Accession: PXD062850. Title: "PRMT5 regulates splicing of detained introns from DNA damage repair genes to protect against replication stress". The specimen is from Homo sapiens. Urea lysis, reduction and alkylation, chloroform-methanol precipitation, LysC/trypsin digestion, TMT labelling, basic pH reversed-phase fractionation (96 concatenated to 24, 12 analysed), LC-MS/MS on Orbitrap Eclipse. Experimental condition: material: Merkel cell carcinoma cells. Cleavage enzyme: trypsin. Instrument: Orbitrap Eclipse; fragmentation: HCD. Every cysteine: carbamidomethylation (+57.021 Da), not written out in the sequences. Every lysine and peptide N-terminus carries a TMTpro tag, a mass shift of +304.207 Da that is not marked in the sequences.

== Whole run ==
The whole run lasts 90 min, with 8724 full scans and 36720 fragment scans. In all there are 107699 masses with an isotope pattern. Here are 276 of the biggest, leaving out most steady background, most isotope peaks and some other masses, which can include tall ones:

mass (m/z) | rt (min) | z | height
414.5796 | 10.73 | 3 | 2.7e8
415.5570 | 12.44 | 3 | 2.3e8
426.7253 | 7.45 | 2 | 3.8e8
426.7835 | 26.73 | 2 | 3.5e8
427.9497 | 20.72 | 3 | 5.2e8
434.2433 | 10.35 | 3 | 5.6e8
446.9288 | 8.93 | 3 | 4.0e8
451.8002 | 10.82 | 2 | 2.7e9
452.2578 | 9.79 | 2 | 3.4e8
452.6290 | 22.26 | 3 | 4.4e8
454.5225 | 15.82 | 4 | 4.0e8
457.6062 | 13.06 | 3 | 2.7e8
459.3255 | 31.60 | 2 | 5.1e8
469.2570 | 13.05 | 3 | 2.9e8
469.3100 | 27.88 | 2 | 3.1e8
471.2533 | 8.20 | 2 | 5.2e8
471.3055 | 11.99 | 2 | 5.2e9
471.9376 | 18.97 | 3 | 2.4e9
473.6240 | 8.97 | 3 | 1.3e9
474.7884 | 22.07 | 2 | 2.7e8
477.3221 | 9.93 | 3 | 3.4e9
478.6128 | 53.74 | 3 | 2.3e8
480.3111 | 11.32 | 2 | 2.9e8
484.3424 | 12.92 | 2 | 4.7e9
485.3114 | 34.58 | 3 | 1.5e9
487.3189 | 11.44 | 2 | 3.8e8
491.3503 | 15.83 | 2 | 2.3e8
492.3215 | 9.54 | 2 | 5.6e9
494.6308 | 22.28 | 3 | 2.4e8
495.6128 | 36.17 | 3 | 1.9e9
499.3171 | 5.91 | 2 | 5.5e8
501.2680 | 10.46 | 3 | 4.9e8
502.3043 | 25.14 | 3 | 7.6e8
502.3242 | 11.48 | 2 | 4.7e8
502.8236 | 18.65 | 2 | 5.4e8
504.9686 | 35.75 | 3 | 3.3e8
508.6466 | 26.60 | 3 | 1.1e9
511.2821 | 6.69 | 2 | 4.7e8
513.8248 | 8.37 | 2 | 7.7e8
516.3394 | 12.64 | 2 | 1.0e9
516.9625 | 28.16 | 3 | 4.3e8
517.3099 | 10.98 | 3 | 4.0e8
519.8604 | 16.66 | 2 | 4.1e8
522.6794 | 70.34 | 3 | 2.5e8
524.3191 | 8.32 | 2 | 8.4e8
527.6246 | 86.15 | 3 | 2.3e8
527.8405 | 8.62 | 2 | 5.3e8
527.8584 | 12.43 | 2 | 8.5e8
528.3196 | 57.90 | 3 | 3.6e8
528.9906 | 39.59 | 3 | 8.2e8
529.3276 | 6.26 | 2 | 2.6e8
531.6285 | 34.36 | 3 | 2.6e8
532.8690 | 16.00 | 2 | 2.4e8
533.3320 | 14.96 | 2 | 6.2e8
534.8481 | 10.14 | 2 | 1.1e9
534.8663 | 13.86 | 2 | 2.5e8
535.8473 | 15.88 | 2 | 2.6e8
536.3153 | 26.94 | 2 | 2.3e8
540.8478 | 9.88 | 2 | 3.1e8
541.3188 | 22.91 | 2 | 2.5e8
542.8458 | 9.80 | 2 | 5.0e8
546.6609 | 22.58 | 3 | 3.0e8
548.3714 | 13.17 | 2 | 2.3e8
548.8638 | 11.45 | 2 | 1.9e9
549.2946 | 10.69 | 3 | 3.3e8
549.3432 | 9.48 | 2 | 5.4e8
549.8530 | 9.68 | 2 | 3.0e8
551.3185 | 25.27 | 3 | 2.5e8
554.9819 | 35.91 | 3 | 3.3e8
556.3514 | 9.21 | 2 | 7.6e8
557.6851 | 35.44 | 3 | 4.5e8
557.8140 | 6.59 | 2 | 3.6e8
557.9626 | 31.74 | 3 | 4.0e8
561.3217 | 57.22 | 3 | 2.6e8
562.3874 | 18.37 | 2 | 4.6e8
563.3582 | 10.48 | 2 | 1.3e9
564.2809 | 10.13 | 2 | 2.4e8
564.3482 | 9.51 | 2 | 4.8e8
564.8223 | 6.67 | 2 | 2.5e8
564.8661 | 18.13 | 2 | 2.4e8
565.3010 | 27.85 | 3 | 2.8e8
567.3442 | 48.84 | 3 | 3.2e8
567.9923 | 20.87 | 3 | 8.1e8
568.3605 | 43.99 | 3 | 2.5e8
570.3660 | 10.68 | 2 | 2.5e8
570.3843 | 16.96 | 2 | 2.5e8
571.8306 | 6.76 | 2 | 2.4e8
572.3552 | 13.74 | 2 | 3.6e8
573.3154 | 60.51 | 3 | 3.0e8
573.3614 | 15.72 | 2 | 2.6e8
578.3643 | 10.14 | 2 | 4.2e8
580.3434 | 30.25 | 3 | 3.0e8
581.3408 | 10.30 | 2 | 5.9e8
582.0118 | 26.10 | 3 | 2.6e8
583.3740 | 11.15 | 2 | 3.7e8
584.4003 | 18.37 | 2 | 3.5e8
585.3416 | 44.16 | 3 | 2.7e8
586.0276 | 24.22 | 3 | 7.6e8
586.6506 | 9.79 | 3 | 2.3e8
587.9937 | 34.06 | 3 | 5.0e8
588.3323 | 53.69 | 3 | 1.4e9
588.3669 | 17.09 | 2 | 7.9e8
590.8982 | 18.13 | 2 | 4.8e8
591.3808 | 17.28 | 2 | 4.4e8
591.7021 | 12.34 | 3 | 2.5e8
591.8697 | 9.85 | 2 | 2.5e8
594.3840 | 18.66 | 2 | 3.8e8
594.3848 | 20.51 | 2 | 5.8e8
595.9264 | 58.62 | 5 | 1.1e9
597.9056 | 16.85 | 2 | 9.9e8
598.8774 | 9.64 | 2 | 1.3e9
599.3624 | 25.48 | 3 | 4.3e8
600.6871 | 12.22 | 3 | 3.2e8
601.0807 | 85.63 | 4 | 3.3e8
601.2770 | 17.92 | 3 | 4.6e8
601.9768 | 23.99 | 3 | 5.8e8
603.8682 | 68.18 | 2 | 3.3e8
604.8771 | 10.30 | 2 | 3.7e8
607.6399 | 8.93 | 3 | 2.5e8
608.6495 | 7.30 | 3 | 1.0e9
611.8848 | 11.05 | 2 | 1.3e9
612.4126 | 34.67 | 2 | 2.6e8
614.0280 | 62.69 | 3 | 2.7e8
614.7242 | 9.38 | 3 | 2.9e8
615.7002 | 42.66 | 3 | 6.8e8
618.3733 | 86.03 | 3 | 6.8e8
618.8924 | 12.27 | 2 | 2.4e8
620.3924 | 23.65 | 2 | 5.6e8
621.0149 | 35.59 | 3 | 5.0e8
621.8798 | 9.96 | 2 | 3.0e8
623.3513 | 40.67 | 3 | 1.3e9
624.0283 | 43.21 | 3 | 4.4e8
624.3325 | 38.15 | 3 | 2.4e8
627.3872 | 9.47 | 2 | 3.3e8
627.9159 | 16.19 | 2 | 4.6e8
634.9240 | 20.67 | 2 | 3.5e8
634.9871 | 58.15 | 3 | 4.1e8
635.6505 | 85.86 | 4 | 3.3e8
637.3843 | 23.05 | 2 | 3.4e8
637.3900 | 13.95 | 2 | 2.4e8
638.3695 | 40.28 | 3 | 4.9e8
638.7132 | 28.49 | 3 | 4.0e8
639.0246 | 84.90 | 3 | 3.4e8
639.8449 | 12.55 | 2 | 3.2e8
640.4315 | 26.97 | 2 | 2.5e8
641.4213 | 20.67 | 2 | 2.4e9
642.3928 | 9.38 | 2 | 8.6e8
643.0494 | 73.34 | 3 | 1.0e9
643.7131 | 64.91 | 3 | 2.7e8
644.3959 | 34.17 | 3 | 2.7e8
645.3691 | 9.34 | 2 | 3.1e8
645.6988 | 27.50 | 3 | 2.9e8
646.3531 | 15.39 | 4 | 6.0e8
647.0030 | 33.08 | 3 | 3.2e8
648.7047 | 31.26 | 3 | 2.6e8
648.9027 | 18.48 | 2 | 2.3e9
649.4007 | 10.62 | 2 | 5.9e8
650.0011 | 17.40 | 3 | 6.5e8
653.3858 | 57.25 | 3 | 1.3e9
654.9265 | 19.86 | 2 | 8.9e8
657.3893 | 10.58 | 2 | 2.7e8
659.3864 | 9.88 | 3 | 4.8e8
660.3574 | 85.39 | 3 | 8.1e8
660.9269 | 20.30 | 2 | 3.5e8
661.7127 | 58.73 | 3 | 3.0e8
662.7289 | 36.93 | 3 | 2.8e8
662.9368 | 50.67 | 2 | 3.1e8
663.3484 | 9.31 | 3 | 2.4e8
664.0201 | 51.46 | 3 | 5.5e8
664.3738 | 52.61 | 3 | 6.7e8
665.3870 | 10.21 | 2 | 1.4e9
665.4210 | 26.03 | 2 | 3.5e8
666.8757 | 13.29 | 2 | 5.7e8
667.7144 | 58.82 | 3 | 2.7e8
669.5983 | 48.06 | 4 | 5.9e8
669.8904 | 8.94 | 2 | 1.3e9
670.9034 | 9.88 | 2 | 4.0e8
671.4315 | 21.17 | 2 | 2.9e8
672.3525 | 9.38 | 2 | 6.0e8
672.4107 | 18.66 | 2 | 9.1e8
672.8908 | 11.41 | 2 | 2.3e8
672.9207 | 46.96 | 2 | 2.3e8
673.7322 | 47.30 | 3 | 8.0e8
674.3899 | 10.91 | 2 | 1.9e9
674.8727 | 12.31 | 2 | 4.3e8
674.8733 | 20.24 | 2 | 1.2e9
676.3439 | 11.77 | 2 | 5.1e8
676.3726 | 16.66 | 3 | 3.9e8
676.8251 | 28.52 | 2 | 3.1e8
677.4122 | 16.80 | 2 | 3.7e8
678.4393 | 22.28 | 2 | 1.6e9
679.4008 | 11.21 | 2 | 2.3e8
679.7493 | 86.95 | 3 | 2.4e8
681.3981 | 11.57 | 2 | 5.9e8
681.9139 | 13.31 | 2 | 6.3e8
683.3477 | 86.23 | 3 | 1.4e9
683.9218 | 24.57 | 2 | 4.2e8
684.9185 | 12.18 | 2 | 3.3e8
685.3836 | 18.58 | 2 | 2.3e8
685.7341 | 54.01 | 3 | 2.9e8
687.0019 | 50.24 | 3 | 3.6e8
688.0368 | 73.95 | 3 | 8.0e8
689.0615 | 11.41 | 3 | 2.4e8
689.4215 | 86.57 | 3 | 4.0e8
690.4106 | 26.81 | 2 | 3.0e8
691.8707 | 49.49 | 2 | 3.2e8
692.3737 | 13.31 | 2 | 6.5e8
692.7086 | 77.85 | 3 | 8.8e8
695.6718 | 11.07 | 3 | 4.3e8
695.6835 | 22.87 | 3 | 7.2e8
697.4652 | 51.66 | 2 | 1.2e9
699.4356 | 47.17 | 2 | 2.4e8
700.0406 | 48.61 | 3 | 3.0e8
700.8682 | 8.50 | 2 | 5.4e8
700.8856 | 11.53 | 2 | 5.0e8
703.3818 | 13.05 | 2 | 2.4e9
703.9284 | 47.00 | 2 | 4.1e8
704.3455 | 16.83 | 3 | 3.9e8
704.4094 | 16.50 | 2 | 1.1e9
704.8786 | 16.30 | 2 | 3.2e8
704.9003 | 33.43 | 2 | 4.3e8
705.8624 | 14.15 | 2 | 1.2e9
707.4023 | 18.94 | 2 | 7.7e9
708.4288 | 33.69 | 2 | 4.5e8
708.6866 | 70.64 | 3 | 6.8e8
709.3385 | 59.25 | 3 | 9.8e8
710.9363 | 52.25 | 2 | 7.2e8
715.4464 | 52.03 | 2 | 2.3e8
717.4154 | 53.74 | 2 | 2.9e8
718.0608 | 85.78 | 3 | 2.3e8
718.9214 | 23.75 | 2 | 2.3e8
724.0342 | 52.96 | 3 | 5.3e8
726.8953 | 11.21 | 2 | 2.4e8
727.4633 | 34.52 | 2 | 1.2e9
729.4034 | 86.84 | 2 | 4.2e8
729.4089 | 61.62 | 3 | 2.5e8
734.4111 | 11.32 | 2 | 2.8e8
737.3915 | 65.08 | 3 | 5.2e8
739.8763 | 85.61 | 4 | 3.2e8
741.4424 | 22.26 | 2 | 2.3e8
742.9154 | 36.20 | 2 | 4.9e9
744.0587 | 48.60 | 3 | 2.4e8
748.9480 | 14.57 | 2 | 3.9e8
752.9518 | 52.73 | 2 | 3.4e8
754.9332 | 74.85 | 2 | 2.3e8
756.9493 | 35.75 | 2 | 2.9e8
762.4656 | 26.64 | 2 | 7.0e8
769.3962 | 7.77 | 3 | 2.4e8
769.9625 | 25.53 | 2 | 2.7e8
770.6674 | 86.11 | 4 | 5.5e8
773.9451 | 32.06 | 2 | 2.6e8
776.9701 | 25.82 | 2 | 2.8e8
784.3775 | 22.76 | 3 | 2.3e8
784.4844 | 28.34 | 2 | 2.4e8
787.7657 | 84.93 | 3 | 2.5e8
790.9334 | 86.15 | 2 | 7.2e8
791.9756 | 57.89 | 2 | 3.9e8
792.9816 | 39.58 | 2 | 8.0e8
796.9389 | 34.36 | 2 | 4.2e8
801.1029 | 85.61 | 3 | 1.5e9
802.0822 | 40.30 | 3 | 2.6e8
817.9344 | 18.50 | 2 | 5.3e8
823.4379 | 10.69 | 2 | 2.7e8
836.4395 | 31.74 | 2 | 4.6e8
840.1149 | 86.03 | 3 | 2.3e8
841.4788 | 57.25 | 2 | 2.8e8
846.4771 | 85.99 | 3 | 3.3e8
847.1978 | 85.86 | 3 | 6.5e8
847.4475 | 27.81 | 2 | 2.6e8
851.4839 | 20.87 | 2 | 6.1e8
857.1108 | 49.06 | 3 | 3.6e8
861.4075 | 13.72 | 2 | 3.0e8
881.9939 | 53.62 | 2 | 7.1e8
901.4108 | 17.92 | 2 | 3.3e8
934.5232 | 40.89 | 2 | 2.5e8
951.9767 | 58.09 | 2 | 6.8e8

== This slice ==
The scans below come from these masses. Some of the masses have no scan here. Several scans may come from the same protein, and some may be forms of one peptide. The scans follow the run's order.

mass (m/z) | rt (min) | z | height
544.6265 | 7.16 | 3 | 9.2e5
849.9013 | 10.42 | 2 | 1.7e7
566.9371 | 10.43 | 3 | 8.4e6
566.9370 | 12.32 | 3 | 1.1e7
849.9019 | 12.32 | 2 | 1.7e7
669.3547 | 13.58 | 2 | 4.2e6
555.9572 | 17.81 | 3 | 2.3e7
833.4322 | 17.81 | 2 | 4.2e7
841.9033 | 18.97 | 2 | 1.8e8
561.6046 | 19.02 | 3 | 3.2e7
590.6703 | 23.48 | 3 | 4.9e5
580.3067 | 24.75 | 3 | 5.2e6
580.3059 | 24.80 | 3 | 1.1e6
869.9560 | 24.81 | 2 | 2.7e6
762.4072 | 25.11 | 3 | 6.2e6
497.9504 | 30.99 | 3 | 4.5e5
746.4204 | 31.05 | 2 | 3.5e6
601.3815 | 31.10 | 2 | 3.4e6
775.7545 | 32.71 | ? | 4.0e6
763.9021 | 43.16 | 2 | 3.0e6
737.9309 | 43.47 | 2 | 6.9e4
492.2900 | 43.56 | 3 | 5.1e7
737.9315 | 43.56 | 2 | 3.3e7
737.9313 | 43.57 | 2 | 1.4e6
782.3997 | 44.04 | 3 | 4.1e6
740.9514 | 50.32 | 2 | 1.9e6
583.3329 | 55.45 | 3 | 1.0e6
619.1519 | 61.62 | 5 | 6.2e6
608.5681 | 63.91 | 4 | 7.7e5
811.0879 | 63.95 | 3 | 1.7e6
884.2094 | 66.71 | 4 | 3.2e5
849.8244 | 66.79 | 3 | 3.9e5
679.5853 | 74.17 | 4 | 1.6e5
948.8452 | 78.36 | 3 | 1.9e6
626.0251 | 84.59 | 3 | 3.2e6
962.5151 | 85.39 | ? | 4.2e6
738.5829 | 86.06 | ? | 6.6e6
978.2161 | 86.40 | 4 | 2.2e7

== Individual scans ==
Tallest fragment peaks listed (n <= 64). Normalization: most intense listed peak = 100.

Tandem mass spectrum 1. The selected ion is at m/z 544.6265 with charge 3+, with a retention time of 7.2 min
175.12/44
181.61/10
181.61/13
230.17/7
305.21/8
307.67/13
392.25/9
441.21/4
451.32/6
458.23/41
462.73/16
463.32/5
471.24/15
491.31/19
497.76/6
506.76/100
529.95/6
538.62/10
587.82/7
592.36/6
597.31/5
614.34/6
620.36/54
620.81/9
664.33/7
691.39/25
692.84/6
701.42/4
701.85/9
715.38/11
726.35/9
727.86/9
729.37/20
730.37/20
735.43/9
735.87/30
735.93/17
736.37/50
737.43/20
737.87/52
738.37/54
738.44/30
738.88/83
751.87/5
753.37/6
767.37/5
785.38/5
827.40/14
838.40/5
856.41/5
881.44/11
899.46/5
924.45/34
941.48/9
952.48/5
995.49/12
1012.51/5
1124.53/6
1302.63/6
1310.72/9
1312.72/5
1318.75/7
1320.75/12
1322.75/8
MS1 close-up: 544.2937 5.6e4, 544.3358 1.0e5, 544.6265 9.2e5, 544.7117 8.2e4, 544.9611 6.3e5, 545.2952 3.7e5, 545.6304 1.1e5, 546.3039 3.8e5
Putative peptide: SVEAPTERPGER (very strong, 99%)
Source protein: Gem-associated protein 8 (GEMIN8, Q9NWZ8)
Fragment matches:
175.12 → y1
305.21 → tag ion
307.67 → y5 2+
392.25 → b1
441.21 → y4-NH3
458.23 → y4
462.73 → y8-NH3 2+
463.32 → a2
471.24 → y8 2+
491.31 → b2
497.76 → y9-H2O 2+
506.76 → y9 2+
538.62 → precursor-H2O 3+
587.82 → b8 2+
592.36 → a3
597.31 → y5-NH3
614.34 → y5
620.36 → b3
620.81 → y11 2+
691.39 → b4
726.35 → y6-NH3
729.37 → b11 2+
827.40 → y7-NH3
924.45 → y8-NH3
941.48 → y8
995.49 → y9-NH3
1012.51 → y9
1124.53 → y10-NH3

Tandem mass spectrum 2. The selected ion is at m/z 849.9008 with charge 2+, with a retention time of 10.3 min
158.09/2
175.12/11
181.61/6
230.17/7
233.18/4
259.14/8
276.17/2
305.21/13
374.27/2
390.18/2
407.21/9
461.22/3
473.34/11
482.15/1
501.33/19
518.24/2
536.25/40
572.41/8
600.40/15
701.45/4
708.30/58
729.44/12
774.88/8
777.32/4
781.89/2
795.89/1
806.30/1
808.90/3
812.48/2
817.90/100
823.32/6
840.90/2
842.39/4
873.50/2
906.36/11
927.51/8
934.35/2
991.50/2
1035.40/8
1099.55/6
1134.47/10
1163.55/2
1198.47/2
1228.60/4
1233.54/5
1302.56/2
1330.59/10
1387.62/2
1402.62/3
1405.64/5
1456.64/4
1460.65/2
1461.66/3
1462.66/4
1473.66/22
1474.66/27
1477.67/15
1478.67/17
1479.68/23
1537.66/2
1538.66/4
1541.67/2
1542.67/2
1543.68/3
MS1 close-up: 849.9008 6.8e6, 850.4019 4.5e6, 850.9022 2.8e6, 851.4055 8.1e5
Putative peptide: PVVEM[Oxidation]DGDEMTR (very strong, 99%)
Source protein: Isocitrate dehydrogenase [NADP], mitochondrial (IDH2, P48735)
Fragment matches:
158.09 → y1-NH3
175.12 → y1
259.14 → y2-NH3
276.17 → y2
305.21 → tag ion
374.27 → a1
390.18 → y3-NH3
407.21 → y3
473.34 → a2
501.33 → b2
518.24 → y4-H2O
536.25 → y4
572.41 → a3
600.40 → b3
701.45 → a4
708.30 → y6
729.44 → b4
806.30 → y7-NH3
812.48 → b5-CH4SO
817.90 → precursor-CH4SO 2+
823.32 → y7
840.90 → precursor-H2O 2+
906.36 → y8-CH4SO
927.51 → b6-CH4SO
991.50 → b6
1035.40 → y9-CH4SO
1099.55 → b8-CH4SO
1134.47 → y10-CH4SO
1163.55 → b8
1198.47 → y10
1228.60 → b9-CH4SO
1233.54 → y11-CH4SO
1405.64 → b10-H2O

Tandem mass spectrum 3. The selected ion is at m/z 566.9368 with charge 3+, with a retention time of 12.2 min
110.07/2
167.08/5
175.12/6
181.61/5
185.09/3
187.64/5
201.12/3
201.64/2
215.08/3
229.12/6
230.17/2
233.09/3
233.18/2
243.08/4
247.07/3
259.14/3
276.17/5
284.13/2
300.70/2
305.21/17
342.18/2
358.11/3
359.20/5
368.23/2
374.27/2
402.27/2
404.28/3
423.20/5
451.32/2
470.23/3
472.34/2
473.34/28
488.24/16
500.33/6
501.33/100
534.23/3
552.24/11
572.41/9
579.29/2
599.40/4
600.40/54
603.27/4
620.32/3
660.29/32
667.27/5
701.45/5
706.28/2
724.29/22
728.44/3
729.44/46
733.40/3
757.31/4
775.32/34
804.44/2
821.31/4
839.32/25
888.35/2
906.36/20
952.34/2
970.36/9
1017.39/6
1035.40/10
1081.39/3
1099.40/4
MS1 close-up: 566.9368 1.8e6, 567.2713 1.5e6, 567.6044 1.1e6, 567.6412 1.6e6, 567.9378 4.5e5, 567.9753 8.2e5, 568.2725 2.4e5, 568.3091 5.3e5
The same neutral mass as scan 2, in a different charge state, but 2 min later. A modification may sit on another residue here, which would move the fragments between the two sites. Recurring here: scan 2's b2, b3, b4, y1 and y2.
Putative peptide: PVVEMDGDEM[Oxidation]TR (very strong, 99%)
Source protein: Isocitrate dehydrogenase [NADP], mitochondrial (IDH2, P48735)
Fragment matches:
175.12 → y1
201.12 → VE-CO internal
229.12 → VE internal
247.07 → MD internal
259.14 → y2-NH3
276.17 → y2
305.21 → tag ion
359.20 → y3-CH4SO
374.27 → a1
402.27 → b1
423.20 → y3
473.34 → a2
488.24 → y4-CH4SO
501.33 → b2
534.23 → y4-H2O
552.24 → y4
572.41 → a3
600.40 → b3
603.27 → y5-CH4SO
660.29 → y6-CH4SO
667.27 → y5
701.45 → a4
706.28 → y6-H2O
724.29 → y6
729.44 → b4
775.32 → y7-CH4SO
821.31 → y7-H2O
839.32 → y7
906.36 → y8-CH4SO
952.34 → y8-H2O
970.36 → y8
1035.40 → y9-CH4SO
1081.39 → y9-H2O
1099.40 → y9

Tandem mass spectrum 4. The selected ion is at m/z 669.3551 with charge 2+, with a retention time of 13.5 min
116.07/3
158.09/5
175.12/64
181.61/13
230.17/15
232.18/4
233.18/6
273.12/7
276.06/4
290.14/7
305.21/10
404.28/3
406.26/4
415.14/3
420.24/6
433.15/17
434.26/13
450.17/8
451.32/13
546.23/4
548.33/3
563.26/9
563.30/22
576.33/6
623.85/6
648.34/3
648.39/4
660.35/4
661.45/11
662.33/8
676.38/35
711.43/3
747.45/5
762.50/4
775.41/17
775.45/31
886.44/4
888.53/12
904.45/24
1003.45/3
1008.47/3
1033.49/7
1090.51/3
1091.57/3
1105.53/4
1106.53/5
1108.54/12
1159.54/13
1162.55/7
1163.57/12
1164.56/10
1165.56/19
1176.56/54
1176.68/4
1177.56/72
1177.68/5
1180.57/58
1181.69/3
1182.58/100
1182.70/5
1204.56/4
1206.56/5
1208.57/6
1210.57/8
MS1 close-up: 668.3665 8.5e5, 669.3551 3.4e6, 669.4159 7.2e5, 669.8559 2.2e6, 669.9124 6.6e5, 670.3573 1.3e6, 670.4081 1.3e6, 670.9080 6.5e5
Putative peptide: EEIVICDR (very strong, 99%)
Source protein: Ubiquilin-4 (UBQLN4, Q9NRR5)
Fragment matches:
158.09 → y1-NH3
175.12 → y1
273.12 → y2-NH3
290.14 → y2
305.21 → tag ion
406.26 → a1
433.15 → y3-NH3
434.26 → b1
450.17 → y3
546.23 → y4-NH3
563.26 → y4
563.30 → b2
648.39 → a3
660.35 → precursor-H2O 2+
662.33 → y5
676.38 → b3
747.45 → a4
775.41 → y6
775.45 → b4
886.44 → y7-H2O
888.53 → b5
904.45 → y7

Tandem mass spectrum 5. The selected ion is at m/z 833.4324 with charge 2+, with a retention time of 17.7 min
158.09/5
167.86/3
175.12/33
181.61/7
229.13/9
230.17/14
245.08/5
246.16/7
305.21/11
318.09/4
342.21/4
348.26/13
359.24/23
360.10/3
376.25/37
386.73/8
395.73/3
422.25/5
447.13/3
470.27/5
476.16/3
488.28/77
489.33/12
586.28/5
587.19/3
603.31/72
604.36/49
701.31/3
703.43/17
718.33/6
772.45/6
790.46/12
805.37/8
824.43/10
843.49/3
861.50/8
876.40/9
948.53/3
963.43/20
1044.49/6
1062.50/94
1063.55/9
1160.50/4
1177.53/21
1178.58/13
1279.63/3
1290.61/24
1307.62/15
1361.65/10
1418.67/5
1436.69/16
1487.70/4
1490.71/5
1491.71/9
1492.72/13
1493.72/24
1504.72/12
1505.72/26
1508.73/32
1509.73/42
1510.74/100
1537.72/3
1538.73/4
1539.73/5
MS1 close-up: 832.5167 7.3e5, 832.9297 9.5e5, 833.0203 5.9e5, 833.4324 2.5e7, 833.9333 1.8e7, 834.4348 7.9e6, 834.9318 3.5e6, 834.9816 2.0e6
Putative peptide: ALDVSASDDEIAR (very strong, 99%)
Source protein: Acylamino-acid-releasing enzyme (APEH, P13798)
Fragment matches:
158.09 → y1-NH3
175.12 → y1
229.13 → y2-NH3
245.08 → DE internal
246.16 → y2
305.21 → tag ion
318.09 → SDD internal
342.21 → y3-NH3
348.26 → a1
359.24 → y3
360.10 → DDE internal
376.25 → b1
447.13 → SDDE internal
470.27 → y4-H2O
488.28 → y4
489.33 → b2
586.28 → y5-NH3
603.31 → y5
604.36 → b3
701.31 → y6-NH3
703.43 → b4
718.33 → y6
772.45 → b5-H2O
790.46 → b5
805.37 → y7
824.43 → precursor-H2O 2+
843.49 → b6-H2O
861.50 → b6
876.40 → y8
948.53 → b7
963.43 → y9
1044.49 → y10-H2O
1062.50 → y10
1063.55 → b8
1160.50 → y11-NH3
1177.53 → y11
1178.58 → b9
1279.63 → a10
1290.61 → y12
1307.62 → b10

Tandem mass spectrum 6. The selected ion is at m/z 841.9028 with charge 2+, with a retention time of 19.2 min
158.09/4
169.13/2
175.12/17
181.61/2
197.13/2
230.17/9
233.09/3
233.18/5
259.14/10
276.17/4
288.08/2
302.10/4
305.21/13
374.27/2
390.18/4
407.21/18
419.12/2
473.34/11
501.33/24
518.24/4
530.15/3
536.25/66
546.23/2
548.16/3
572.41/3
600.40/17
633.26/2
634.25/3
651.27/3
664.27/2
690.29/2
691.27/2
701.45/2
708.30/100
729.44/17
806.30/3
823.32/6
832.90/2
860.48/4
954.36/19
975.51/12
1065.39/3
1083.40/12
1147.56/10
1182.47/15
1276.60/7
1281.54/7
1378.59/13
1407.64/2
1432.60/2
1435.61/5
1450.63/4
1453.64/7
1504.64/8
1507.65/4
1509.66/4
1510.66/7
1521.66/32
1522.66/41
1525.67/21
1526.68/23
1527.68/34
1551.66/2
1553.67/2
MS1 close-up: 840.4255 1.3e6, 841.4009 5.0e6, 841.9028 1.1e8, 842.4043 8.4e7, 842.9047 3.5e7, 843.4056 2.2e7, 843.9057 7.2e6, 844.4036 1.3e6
Relative to scan 2, this peptide measures about 16.00 Da lighter. The peaks in common include scan 2's b3, b4, y1, y2, y3, y4, y6 and y7. Moved by the same mass: scan 2's b6 to 975.51, b8 to 1147.56, y10 to 1182.47.
Putative peptide: PVVEMDGDEMTR (very strong, 99%)
Source protein: Isocitrate dehydrogenase [NADP], mitochondrial (IDH2, P48735)
Fragment matches:
158.09 → y1-NH3
175.12 → y1
233.09 → MT internal
259.14 → y2-NH3
276.17 → y2
288.08 → DGD internal
302.10 → GDE internal
305.21 → tag ion
374.27 → a1
390.18 → y3-NH3
407.21 → y3
419.12 → MDGD internal
473.34 → a2
501.33 → b2
518.24 → y4-H2O
536.25 → y4
572.41 → a3
600.40 → b3
633.26 → y5-H2O
634.25 → y5-NH3
651.27 → y5
690.29 → y6-H2O
691.27 → y6-NH3
701.45 → a4
708.30 → y6
729.44 → b4
806.30 → y7-NH3
823.32 → y7
832.90 → precursor-H2O 2+
860.48 → b5
954.36 → y8
975.51 → b6
1065.39 → y9-H2O
1083.40 → y9
1147.56 → b8
1182.47 → y10
1276.60 → b9
1281.54 → y11
1407.64 → b10

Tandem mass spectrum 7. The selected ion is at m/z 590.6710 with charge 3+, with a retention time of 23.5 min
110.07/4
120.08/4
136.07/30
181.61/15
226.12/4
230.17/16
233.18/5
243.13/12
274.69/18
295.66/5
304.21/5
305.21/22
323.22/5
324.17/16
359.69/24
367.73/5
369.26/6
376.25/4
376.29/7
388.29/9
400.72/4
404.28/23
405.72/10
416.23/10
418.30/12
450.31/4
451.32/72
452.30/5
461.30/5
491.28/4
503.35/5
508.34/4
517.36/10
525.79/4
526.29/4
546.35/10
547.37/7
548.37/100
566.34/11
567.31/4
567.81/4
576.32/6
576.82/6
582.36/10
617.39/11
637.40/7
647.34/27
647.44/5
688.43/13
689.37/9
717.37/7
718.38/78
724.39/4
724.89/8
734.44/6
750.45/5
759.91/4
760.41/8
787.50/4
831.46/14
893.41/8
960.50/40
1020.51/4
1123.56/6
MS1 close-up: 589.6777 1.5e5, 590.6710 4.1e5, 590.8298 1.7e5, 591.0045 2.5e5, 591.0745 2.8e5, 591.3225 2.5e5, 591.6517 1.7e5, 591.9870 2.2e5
Putative peptide: GGGGGGALEYVPK (very strong, 99%)
Source protein: RNA exonuclease 1 homolog (REXO1, Q8N1G1)
Fragment matches:
136.07 → immonium Y
243.13 → LE internal
274.69 → y2 2+
305.21 → tag ion
451.32 → y1
548.37 → y2
647.34 → b6
647.44 → y3
718.38 → b7
831.46 → b8
960.50 → b9
1123.56 → b10

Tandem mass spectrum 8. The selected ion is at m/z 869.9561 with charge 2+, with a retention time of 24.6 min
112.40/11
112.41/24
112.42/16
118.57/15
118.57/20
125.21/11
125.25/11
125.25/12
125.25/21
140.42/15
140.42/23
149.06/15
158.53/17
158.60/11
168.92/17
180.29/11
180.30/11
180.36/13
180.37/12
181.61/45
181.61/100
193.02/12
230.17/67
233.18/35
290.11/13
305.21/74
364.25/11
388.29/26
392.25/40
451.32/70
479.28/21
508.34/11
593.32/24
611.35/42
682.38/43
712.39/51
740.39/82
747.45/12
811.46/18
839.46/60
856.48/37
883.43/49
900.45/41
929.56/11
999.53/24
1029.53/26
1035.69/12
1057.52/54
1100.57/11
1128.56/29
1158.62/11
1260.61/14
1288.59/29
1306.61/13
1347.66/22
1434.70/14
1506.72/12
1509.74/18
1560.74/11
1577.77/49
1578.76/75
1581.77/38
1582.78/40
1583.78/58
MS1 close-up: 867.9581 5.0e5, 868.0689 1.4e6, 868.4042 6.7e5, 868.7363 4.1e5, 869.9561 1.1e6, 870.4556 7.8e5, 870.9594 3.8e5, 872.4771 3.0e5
Putative peptide: SSGGFVW[Dioxidation]ACK (strong, 90%)
Source protein: Isocitrate dehydrogenase [NADP], mitochondrial (IDH2, P48735)
Fragment matches:
305.21 → tag ion
364.25 → a1
392.25 → b1
451.32 → y1
479.28 → b2
593.32 → b4
611.35 → y2
682.38 → y3
712.39 → a5
740.39 → b5
811.46 → a6
839.46 → b6
883.43 → y4-NH3
900.45 → y4
999.53 → y5
1029.53 → a7
1057.52 → b7
1100.57 → a8
1128.56 → b8
1288.59 → b9
1347.66 → y9

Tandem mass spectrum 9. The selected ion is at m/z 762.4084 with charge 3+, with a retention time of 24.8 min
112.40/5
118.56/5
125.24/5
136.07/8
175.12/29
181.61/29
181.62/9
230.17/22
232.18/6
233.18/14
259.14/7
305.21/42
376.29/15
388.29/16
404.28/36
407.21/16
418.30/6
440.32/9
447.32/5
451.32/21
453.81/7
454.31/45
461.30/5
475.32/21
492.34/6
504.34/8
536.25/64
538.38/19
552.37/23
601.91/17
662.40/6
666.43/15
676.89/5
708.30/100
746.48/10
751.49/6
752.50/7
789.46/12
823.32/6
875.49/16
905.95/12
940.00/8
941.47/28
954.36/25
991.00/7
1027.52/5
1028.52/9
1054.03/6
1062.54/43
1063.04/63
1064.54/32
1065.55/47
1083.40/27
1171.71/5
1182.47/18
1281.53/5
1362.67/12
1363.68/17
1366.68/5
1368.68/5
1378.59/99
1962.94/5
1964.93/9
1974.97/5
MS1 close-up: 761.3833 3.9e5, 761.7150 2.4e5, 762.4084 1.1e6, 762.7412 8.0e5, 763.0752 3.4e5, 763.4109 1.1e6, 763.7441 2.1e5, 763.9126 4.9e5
Against scan 6, this peptide measures about 602.41 Da heavier. The peaks in common include scan 6's y3, y4, y6, y7, y8, y9, y10 and y11.
Putative peptide: VAKPVVEMDGDEMTR (very strong, 99%)
Source protein: Isocitrate dehydrogenase [NADP], mitochondrial (IDH2, P48735)
Fragment matches:
175.12 → y1
259.14 → y2-NH3
305.21 → tag ion
376.29 → a1
404.28 → b1
407.21 → y3
447.32 → a2
454.31 → b3 2+
475.32 → b2
504.34 → AK internal
536.25 → y4
552.37 → b5 2+
601.91 → b6 2+
666.43 → b7 2+
708.30 → y6
789.46 → b9 2+
823.32 → y7
875.49 → b11 2+
905.95 → y13 2+
940.00 → b12 2+
941.47 → y14 2+
954.36 → y8
1083.40 → y9
1182.47 → y10
1281.53 → y11
1378.59 → y12

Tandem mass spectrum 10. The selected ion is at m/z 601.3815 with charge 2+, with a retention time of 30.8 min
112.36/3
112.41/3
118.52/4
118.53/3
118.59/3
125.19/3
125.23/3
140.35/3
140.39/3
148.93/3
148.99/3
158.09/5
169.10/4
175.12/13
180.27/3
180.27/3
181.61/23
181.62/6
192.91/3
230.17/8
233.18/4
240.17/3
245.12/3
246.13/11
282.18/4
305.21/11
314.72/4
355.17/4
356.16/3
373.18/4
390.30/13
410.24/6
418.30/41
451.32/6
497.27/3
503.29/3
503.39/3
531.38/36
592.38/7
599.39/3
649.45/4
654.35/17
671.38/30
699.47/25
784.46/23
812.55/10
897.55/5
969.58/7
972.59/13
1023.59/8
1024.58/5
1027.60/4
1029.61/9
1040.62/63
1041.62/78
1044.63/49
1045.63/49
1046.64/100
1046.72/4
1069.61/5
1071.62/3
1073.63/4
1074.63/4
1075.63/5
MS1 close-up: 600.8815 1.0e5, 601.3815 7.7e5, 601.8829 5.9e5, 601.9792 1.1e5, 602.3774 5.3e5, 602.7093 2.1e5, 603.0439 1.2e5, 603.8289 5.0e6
Putative peptide: IIPALQSR (very strong, 98%)
Source protein: Replication factor C subunit 5 (RFC5, P40937)
Fragment matches:
158.09 → y1-NH3
175.12 → y1
245.12 → y2-NH3
282.18 → IPA internal
305.21 → tag ion
373.18 → y3-NH3
390.30 → a1
410.24 → PALQ internal
418.30 → b1
497.27 → PALQS internal
503.29 → y4
503.39 → a2
531.38 → b2
592.38 → precursor-H2O 2+
654.35 → y6-NH3
671.38 → y6
699.47 → b4
784.46 → y7
812.55 → b5

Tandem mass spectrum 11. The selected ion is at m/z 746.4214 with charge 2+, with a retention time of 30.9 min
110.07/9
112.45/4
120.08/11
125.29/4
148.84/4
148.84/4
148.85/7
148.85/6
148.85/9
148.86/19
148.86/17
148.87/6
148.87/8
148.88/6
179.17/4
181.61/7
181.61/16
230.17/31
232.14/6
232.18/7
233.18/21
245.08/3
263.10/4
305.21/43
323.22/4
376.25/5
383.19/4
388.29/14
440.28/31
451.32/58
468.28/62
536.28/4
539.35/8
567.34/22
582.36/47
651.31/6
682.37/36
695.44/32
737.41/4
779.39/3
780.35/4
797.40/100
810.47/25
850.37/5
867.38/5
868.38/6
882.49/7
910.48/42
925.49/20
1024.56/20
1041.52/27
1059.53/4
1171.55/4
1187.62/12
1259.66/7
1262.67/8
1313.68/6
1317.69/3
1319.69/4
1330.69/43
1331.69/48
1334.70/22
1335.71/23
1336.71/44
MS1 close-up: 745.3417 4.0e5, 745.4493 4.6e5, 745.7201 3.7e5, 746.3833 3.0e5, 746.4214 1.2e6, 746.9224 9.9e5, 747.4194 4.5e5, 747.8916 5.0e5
Putative peptide: YVDDIMK (very strong, 99%)
Source protein: ELMO domain-containing protein 2 (ELMOD2, Q8IZ81)
Fragment matches:
305.21 → tag ion
440.28 → a1
451.32 → y1
468.28 → b1
539.35 → a2
567.34 → b2
582.36 → y2
682.37 → b3
695.44 → y3
737.41 → precursor-H2O 2+
779.39 → b4-H2O
797.40 → b4
810.47 → y4
882.49 → a5
910.48 → b5
925.49 → y5
1024.56 → y6
1041.52 → b6

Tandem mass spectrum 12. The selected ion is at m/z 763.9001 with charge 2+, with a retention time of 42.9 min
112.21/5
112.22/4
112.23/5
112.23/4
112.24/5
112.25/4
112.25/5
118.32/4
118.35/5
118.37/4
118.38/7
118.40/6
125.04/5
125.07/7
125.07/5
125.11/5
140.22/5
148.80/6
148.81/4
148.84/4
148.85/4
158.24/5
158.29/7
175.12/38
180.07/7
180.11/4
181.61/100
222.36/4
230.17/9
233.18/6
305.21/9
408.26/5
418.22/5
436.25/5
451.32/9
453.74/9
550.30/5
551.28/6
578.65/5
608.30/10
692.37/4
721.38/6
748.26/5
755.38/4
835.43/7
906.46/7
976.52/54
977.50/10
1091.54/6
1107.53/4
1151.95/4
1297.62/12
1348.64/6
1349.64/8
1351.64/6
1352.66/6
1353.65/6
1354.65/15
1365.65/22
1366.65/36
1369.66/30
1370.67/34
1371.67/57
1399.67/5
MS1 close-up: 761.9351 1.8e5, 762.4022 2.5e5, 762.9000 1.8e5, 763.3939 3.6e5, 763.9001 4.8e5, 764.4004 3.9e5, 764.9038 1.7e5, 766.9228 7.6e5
Putative peptide: MDGINAAFLDR (very strong, 99%)
Source protein: Endonuclease/exonuclease/phosphatase family domain-containing protein 1 (EEPD1, Q7L9B9)
Fragment matches:
175.12 → y1
305.21 → tag ion
408.26 → a1
436.25 → b1
550.30 → y4
551.28 → b2
608.30 → b3
692.37 → y6
721.38 → b4
755.38 → precursor-NH3 2+
835.43 → b5
906.46 → b6
976.52 → y9
977.50 → b7
1091.54 → y10
1107.53 → b8-NH3

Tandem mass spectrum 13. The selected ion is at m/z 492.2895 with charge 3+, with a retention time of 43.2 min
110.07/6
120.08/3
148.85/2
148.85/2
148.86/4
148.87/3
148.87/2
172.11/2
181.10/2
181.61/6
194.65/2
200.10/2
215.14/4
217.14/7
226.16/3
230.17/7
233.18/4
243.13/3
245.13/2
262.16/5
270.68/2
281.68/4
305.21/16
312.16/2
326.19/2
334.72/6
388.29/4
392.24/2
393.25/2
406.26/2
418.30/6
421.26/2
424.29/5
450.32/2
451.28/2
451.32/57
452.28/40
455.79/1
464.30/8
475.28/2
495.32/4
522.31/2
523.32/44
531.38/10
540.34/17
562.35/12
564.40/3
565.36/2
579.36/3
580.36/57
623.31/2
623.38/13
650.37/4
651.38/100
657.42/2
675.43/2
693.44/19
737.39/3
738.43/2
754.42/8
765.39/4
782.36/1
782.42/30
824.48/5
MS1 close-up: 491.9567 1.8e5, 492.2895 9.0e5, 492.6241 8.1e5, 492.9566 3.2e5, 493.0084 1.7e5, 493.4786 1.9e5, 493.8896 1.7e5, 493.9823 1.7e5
Putative peptide: FAQMLEK (very strong, 99%)
Source protein: Isocitrate dehydrogenase [NADP], mitochondrial (IDH2, P48735)
Fragment matches:
120.08 → immonium F
200.10 → AQ internal
215.14 → LE-CO internal
217.14 → ML-CO internal
226.16 → y1 2+
243.13 → LE internal
245.13 → ML internal
281.68 → y2-H2O 2+
305.21 → tag ion
424.29 → a1
451.32 → y1
452.28 → b1
495.32 → a2
523.32 → b2
562.35 → y2-H2O
580.36 → y2
623.38 → a3
651.38 → b3
675.43 → y3-H2O
693.44 → y3
754.42 → a4
765.39 → b4-NH3
782.42 → b4
824.48 → y4

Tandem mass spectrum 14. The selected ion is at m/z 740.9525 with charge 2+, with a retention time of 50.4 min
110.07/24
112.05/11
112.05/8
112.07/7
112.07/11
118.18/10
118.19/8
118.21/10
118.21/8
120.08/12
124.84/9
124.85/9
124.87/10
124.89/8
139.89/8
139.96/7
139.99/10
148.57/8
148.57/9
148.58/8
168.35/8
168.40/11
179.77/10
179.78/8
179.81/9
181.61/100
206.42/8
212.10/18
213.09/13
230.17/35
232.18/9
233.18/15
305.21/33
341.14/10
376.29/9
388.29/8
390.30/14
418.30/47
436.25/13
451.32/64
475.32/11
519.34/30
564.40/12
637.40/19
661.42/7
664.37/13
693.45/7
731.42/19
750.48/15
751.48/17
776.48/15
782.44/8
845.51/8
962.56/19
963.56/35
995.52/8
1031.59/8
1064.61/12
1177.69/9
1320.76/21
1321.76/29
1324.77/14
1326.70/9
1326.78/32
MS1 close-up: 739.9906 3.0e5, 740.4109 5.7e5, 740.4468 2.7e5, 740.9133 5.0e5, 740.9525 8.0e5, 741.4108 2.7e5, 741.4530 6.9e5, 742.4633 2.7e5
Putative peptide: TLDPLWK (very weak, 30%)
Source protein: Serine/threonine-protein kinase MRCK beta (CDC42BPB, Q9Y5S2), if the peptide is right
Fragment matches:
305.21 → tag ion
451.32 → y1
519.34 → b2
637.40 → y2
731.42 → b4
750.48 → y3
962.56 → y5

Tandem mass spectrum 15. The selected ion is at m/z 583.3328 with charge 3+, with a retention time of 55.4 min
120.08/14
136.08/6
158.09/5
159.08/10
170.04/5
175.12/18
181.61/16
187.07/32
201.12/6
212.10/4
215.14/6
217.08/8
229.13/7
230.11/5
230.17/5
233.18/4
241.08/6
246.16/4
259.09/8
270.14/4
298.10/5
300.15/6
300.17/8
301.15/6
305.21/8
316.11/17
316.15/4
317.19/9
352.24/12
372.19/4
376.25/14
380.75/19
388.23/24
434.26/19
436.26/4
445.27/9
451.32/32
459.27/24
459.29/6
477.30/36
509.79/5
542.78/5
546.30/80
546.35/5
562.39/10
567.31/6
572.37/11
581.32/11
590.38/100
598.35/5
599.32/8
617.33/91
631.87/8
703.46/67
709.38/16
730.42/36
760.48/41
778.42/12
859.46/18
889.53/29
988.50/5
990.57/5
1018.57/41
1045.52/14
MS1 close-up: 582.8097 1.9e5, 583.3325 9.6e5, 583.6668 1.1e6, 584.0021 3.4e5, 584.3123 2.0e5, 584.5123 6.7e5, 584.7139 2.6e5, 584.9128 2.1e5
Putative peptide: ATLLGEELASAAAAR (very strong, 99%)
Source protein: Calcium-binding and coiled-coil domain-containing protein 1 (CALCOCO1, Q9P1Z2)
Fragment matches:
158.09 → y1-NH3
159.08 → AS internal
175.12 → y1
187.07 → GE internal
212.10 → ASA-H2O internal
215.14 → TL internal
229.13 → y2-NH3
230.11 → ASA internal
241.08 → EE-H2O internal
246.16 → y2
259.09 → EE internal
298.10 → GEE-H2O internal
300.15 → LGE internal
300.17 → y3-NH3
301.15 → ASAA internal
305.21 → tag ion
316.11 → GEE internal
317.19 → y3
376.25 → b1
388.23 → y4
459.27 → y5
459.29 → b2-H2O
477.30 → b2
546.30 → y6
562.39 → a3
572.37 → b3-H2O
590.38 → b3
599.32 → y7-H2O
617.33 → y7
703.46 → b4
730.42 → y8
760.48 → b5
859.46 → y9
889.53 → b6
988.50 → y10
990.57 → a7
1018.57 → b7
1045.52 → y11

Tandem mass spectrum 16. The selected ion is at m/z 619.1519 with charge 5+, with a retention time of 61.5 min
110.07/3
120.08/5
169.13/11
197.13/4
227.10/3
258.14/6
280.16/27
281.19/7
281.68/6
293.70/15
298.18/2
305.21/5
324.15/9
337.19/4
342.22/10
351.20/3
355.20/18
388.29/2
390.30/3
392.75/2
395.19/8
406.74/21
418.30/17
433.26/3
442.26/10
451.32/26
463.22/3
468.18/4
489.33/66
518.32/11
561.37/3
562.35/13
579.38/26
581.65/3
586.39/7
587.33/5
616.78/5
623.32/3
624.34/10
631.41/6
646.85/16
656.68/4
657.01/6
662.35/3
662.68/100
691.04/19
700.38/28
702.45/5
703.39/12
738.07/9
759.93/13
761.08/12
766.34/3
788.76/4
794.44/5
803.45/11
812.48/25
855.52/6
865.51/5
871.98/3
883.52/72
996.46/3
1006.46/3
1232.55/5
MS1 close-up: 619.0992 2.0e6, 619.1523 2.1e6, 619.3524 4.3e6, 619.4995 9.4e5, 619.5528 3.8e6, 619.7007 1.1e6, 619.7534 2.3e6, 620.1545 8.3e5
Putative peptide: YRPQTLNDLISHQDILSTIQK (very strong, 99%)
Source protein: Replication factor C subunit 5 (RFC5, P40937)
Fragment matches:
110.07 → immonium H
281.68 → y2-NH3 2+
305.21 → tag ion
451.32 → y1
468.18 → SHQD internal
561.37 → y2-H2O
562.35 → y2-NH3
579.38 → y2
581.65 → b12 3+
624.34 → b13 3+
646.85 → b8 2+
662.68 → b14 3+
700.38 → b15 3+
703.39 → b9 2+
738.07 → b16 3+
759.93 → b10 2+
794.44 → b11-H2O 2+
803.45 → b11 2+
871.98 → b12 2+

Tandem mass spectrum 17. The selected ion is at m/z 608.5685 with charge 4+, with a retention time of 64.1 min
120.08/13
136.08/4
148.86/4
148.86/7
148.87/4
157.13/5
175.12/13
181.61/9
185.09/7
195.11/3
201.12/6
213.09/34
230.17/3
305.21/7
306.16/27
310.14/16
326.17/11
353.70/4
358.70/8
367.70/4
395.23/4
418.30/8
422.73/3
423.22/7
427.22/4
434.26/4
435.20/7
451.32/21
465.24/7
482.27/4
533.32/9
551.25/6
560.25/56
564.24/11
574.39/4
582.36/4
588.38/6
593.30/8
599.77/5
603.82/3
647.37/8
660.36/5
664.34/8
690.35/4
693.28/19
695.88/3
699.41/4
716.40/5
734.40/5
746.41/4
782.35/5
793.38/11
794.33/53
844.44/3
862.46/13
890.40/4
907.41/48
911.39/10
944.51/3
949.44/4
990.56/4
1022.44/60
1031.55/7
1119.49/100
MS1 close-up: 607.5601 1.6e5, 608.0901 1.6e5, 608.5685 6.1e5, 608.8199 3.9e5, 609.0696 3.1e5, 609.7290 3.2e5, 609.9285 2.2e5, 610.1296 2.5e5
Putative peptide: CQAEFTALEDFVQHK (strong, 90%)
Source protein: Transcription factor E4F1 (E4F1, Q66K89)
Fragment matches:
120.08 → immonium F
305.21 → tag ion
451.32 → y1
465.24 → b1
588.38 → y2
593.30 → b2
603.82 → y7 2+
660.36 → y8 2+
664.34 → b3
695.88 → y9 2+
699.41 → y3-NH3
746.41 → y10 2+
793.38 → b4

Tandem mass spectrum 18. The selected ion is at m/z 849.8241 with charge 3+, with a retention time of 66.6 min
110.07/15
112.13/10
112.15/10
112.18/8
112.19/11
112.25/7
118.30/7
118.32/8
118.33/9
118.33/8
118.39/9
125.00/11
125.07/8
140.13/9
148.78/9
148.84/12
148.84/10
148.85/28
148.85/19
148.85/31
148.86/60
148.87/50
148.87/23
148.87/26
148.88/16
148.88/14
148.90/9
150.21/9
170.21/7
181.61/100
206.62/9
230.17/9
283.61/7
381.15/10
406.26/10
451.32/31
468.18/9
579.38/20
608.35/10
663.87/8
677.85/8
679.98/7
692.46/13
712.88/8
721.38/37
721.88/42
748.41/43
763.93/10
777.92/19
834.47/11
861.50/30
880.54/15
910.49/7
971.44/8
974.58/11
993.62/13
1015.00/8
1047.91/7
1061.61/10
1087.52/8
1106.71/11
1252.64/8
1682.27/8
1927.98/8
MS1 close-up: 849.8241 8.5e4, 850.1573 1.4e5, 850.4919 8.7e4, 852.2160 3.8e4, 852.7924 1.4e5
Putative peptide: TLNDLISHQDILSTIQK (very strong, 99%)
Source protein: Replication factor C subunit 5 (RFC5, P40937)
Fragment matches:
110.07 → immonium H
381.15 → HQD internal
406.26 → b1
451.32 → y1
468.18 → SHQD internal
579.38 → y2
663.87 → b9 2+
692.46 → y3
721.38 → b10 2+
721.88 → b10 2+ isotope
748.41 → b4
777.92 → b11 2+
834.47 → b12 2+
861.50 → b5
880.54 → y5
974.58 → b6
993.62 → y6
1061.61 → b7
1106.71 → y7

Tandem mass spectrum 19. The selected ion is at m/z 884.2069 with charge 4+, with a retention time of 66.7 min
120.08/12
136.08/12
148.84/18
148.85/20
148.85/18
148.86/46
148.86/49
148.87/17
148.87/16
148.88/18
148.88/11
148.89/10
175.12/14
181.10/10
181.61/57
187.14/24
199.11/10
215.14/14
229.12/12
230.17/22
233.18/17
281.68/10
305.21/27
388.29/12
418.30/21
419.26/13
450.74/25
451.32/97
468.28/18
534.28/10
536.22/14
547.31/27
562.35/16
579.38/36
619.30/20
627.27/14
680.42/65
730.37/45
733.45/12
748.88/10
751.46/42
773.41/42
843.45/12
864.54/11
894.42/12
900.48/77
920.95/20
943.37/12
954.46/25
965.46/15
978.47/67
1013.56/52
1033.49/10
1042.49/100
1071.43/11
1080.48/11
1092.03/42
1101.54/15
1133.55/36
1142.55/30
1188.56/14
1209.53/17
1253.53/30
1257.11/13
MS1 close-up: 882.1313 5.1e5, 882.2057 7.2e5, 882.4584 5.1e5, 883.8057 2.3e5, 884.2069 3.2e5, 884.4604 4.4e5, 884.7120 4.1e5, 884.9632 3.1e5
Putative peptide: YFDLGLPN[Deamidated]RDQTDDQVTIDSALATQK (strong, 95%)
Source protein: Isocitrate dehydrogenase [NADP], mitochondrial (IDH2, P48735)
Fragment matches:
120.08 → immonium F
136.08 → immonium Y
187.14 → TI-CO internal
215.14 → TI internal
229.12 → DL internal
281.68 → y2-NH3 2+
305.21 → tag ion
451.32 → y1
468.28 → b1
562.35 → y2-NH3
579.38 → y2
680.42 → y3
730.37 → b3
733.45 → y4-H2O
748.88 → b10 2+
751.46 → y4
843.45 → b4
864.54 → y5
900.48 → b5
920.95 → b13 2+
978.47 → b14 2+
1013.56 → b6
1033.49 → b15-H2O 2+
1042.49 → b15 2+
1092.03 → b16 2+
1133.55 → b17-H2O 2+
1142.55 → b17 2+

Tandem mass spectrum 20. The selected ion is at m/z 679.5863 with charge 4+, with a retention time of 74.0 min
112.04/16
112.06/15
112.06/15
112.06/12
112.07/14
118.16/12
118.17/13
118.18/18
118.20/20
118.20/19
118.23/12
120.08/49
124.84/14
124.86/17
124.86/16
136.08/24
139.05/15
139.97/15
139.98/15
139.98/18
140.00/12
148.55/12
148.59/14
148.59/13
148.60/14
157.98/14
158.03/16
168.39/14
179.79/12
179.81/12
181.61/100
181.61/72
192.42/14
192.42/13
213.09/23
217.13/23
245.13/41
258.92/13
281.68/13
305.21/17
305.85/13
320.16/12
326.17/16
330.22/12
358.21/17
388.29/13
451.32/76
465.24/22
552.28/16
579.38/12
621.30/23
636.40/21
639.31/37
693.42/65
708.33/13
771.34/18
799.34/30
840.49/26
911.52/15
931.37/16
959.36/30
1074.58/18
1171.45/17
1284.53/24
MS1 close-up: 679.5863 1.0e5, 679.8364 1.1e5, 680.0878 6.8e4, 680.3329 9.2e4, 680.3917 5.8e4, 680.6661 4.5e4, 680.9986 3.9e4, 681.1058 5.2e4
Putative peptide: CSSCCPDLPFIYAFGGQK (very strong, 99%)
Source protein: Periodic tryptophan protein 1 homolog (PWP1, Q13610)
Fragment matches:
120.08 → immonium F
136.08 → immonium Y
281.68 → y2-NH3 2+
305.21 → tag ion
326.17 → PDL internal
358.21 → LPF internal
451.32 → y1
465.24 → b1
552.28 → b2
579.38 → y2
621.30 → b3-H2O
636.40 → y3
639.31 → b3
693.42 → y4
771.34 → a4
799.34 → b4
840.49 → y5
911.52 → y6
931.37 → a5
959.36 → b5
1074.58 → y7
1171.45 → b7
1284.53 → b8

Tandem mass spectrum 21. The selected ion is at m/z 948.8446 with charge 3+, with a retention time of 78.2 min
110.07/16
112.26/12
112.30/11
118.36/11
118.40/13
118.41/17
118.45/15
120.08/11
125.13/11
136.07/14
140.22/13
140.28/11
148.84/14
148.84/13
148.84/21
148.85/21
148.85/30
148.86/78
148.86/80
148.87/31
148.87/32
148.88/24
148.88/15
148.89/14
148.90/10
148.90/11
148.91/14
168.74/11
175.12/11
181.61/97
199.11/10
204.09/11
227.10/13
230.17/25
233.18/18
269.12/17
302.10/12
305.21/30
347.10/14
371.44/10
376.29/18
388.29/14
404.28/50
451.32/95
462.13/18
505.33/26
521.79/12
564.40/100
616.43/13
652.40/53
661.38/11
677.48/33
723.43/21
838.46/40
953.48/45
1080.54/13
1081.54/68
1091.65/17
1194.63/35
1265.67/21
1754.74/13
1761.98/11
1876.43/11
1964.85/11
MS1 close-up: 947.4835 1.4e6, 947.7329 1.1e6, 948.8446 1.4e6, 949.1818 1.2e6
Putative peptide: VTFADDQIAQSLCGEDLIIK (very strong, 99%)
Source protein: TAR DNA-binding protein 43 (TARDBP, Q13148)
Fragment matches:
120.08 → immonium F
302.10 → ADD internal
305.21 → tag ion
347.10 → CGE internal
376.29 → a1
404.28 → b1
451.32 → y1
462.13 → CGED internal
505.33 → b2
564.40 → y2
652.40 → b3
677.48 → y3
723.43 → b4
838.46 → b5
953.48 → b6
1081.54 → b7
1091.65 → y7
1194.63 → b8
1265.67 → b9

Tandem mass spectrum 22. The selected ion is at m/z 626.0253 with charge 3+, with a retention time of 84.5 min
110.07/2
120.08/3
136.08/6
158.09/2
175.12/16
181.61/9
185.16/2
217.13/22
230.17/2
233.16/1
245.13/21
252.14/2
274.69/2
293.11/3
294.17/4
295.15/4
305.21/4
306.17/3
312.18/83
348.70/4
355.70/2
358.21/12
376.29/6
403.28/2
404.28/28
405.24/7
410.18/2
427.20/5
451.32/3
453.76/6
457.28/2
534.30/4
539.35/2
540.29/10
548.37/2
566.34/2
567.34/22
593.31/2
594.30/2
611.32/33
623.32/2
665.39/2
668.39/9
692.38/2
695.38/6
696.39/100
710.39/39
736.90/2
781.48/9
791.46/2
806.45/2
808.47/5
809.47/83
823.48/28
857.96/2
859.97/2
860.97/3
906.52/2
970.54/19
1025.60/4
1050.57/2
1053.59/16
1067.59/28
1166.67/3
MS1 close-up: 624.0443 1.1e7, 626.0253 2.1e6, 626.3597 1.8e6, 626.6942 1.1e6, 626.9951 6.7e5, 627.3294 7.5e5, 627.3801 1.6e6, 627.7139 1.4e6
Putative peptide: VYELPFLVALDHR (very strong, 99%)
Source protein: Diacylglycerol lipase-beta (DAGLB, Q8NCG7)
Fragment matches:
110.07 → immonium H
120.08 → immonium F
136.08 → immonium Y
158.09 → y1-NH3
175.12 → y1
217.13 → PF-CO internal
245.13 → PF internal
293.11 → YE internal
294.17 → y2-H2O
295.15 → y2-NH3
305.21 → tag ion
306.17 → y5 2+
312.18 → y2
355.70 → y6 2+
358.21 → LPF internal
376.29 → a1
404.28 → b1
410.18 → y3-NH3
427.20 → y3
457.28 → PFLV internal
534.30 → y9 2+
539.35 → a2
540.29 → y4
567.34 → b2
593.31 → y5-H2O
594.30 → y5-NH3
611.32 → y5
668.39 → a3
692.38 → y6-H2O
696.39 → b3
710.39 → y6
736.90 → y12 2+
781.48 → a4
791.46 → b4-H2O
806.45 → y7-NH3
809.47 → b4
823.48 → y7
906.52 → b5
970.54 → y8
1025.60 → a6
1050.57 → y9-NH3
1053.59 → b6
1067.59 → y9
1166.67 → b7

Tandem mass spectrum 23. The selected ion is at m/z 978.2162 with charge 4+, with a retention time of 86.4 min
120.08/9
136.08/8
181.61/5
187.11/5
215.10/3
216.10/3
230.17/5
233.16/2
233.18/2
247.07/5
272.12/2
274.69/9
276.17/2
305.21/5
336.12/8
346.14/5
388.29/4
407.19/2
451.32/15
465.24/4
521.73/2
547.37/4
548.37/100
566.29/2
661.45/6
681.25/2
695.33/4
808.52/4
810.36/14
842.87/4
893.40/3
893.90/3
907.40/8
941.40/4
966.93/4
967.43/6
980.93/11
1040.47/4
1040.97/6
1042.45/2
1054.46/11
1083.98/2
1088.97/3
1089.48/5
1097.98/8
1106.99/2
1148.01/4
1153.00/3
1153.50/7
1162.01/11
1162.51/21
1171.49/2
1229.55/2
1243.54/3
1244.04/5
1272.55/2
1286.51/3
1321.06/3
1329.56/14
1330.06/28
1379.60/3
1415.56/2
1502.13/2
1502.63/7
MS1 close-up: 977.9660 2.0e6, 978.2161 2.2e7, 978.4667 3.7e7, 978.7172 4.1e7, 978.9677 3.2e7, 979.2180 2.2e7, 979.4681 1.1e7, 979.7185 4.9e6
Putative peptide: CTEDMTEDELREFFSQYGDVMDVFIPK (very strong, 99%)
Source protein: TAR DNA-binding protein 43 (TARDBP, Q13148)
Fragment matches:
120.08 → immonium F
136.08 → immonium Y
187.11 → DV-CO internal
215.10 → DV internal
216.10 → SQ internal
247.07 → DM internal
272.12 → GDV internal
274.69 → y2 2+
305.21 → tag ion
336.12 → YGD internal
346.14 → DVM internal
451.32 → y1
465.24 → b1
548.37 → y2
566.29 → b2
661.45 → y3
695.33 → b3
808.52 → y4
810.36 → b4
842.87 → b11 2+
907.40 → b12 2+
941.40 → b5
980.93 → b13 2+
1042.45 → b6
1054.46 → b14 2+
1088.97 → b15-H2O 2+
1089.48 → b15-NH3 2+
1097.98 → b15 2+
1153.00 → b16-H2O 2+
1153.50 → b16-H2O 2+ isotope
1162.01 → b16 2+
1162.51 → b16 2+ isotope
1171.49 → b7
1243.54 → b17 2+
1244.04 → b17 2+ isotope
1286.51 → b8
1321.06 → b19-NH3 2+
1329.56 → b19 2+
1330.06 → b19 2+ isotope
1415.56 → b9
1502.13 → b22 2+

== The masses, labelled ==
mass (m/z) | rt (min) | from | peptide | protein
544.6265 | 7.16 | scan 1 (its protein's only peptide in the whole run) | SVEAPTERPGER | GEMIN8 (rests on one peptide)
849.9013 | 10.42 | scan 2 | PVVEM[Oxidation]DGDEMTR | IDH2
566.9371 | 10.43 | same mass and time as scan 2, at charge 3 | PVVEM[Oxidation]DGDEMTR | IDH2
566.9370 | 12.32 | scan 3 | PVVEMDGDEM[Oxidation]TR | IDH2
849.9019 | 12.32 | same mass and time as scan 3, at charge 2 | PVVEMDGDEM[Oxidation]TR | IDH2
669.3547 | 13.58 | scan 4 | EEIVICDR | UBQLN4
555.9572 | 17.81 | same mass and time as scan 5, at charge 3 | ALDVSASDDEIAR | APEH
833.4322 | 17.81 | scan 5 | ALDVSASDDEIAR | APEH
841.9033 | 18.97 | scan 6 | PVVEMDGDEMTR | IDH2
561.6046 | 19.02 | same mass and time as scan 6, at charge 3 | PVVEMDGDEMTR | IDH2
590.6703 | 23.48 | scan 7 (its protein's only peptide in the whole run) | GGGGGGALEYVPK | REXO1 (rests on one peptide)
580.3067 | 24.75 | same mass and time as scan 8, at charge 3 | SSGGFVW[Dioxidation]ACK | IDH2
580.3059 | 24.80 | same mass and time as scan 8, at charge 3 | SSGGFVW[Dioxidation]ACK | IDH2
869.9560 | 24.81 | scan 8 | SSGGFVW[Dioxidation]ACK | IDH2
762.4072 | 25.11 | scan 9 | VAKPVVEMDGDEMTR | IDH2
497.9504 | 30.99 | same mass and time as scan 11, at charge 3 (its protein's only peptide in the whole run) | YVDDIMK | ELMOD2 (rests on one peptide)
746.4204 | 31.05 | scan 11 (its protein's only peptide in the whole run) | YVDDIMK | ELMOD2 (rests on one peptide)
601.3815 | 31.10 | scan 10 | IIPALQSR | RFC5
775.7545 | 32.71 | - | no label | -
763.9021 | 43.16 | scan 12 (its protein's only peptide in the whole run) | MDGINAAFLDR | EEPD1 (rests on one peptide)
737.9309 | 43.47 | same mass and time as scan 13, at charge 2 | FAQMLEK | IDH2
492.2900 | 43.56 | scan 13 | FAQMLEK | IDH2
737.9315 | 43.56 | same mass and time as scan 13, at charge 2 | FAQMLEK | IDH2
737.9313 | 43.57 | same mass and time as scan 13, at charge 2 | FAQMLEK | IDH2
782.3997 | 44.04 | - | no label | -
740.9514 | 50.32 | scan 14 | TLDPLWK (only a guess) | CDC42BPB, if the peptide is right
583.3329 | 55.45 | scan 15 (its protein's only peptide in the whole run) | ATLLGEELASAAAAR | CALCOCO1 (rests on one peptide)
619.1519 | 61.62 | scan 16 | YRPQTLNDLISHQDILSTIQK | RFC5
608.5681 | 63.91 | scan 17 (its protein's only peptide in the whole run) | CQAEFTALEDFVQHK | E4F1 (rests on one peptide)
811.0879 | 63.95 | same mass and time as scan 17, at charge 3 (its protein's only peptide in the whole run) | CQAEFTALEDFVQHK | E4F1 (rests on one peptide)
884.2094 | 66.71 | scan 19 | YFDLGLPN[Deamidated]RDQTDDQVTIDSALATQK | IDH2
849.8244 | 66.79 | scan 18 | TLNDLISHQDILSTIQK | RFC5
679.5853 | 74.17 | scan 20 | CSSCCPDLPFIYAFGGQK | PWP1
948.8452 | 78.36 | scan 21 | VTFADDQIAQSLCGEDLIIK | TARDBP
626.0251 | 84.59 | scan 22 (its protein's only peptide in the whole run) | VYELPFLVALDHR | DAGLB (rests on one peptide)
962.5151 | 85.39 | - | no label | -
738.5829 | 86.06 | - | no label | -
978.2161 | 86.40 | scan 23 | CTEDMTEDELREFFSQYGDVMDVFIPK | TARDBP

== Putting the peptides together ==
- Scans 2, 3, 6, 8, 9, 13 and 19: 5 peptides of Isocitrate dehydrogenase [NADP], mitochondrial (IDH2, P48735). These scans cover residues 46-60, 81-106, 300-309 and 394-400 of its 452 residues.
- Scans 10, 16 and 18: 3 peptides of Replication factor C subunit 5 (RFC5, P40937). These scans cover residues 26-46 and 161-168 of its 340 residues.
- Scans 21 and 23: 2 peptides of TAR DNA-binding protein 43 (TARDBP, Q13148). These scans cover residues 198-224 and 232-251 of its 414 residues.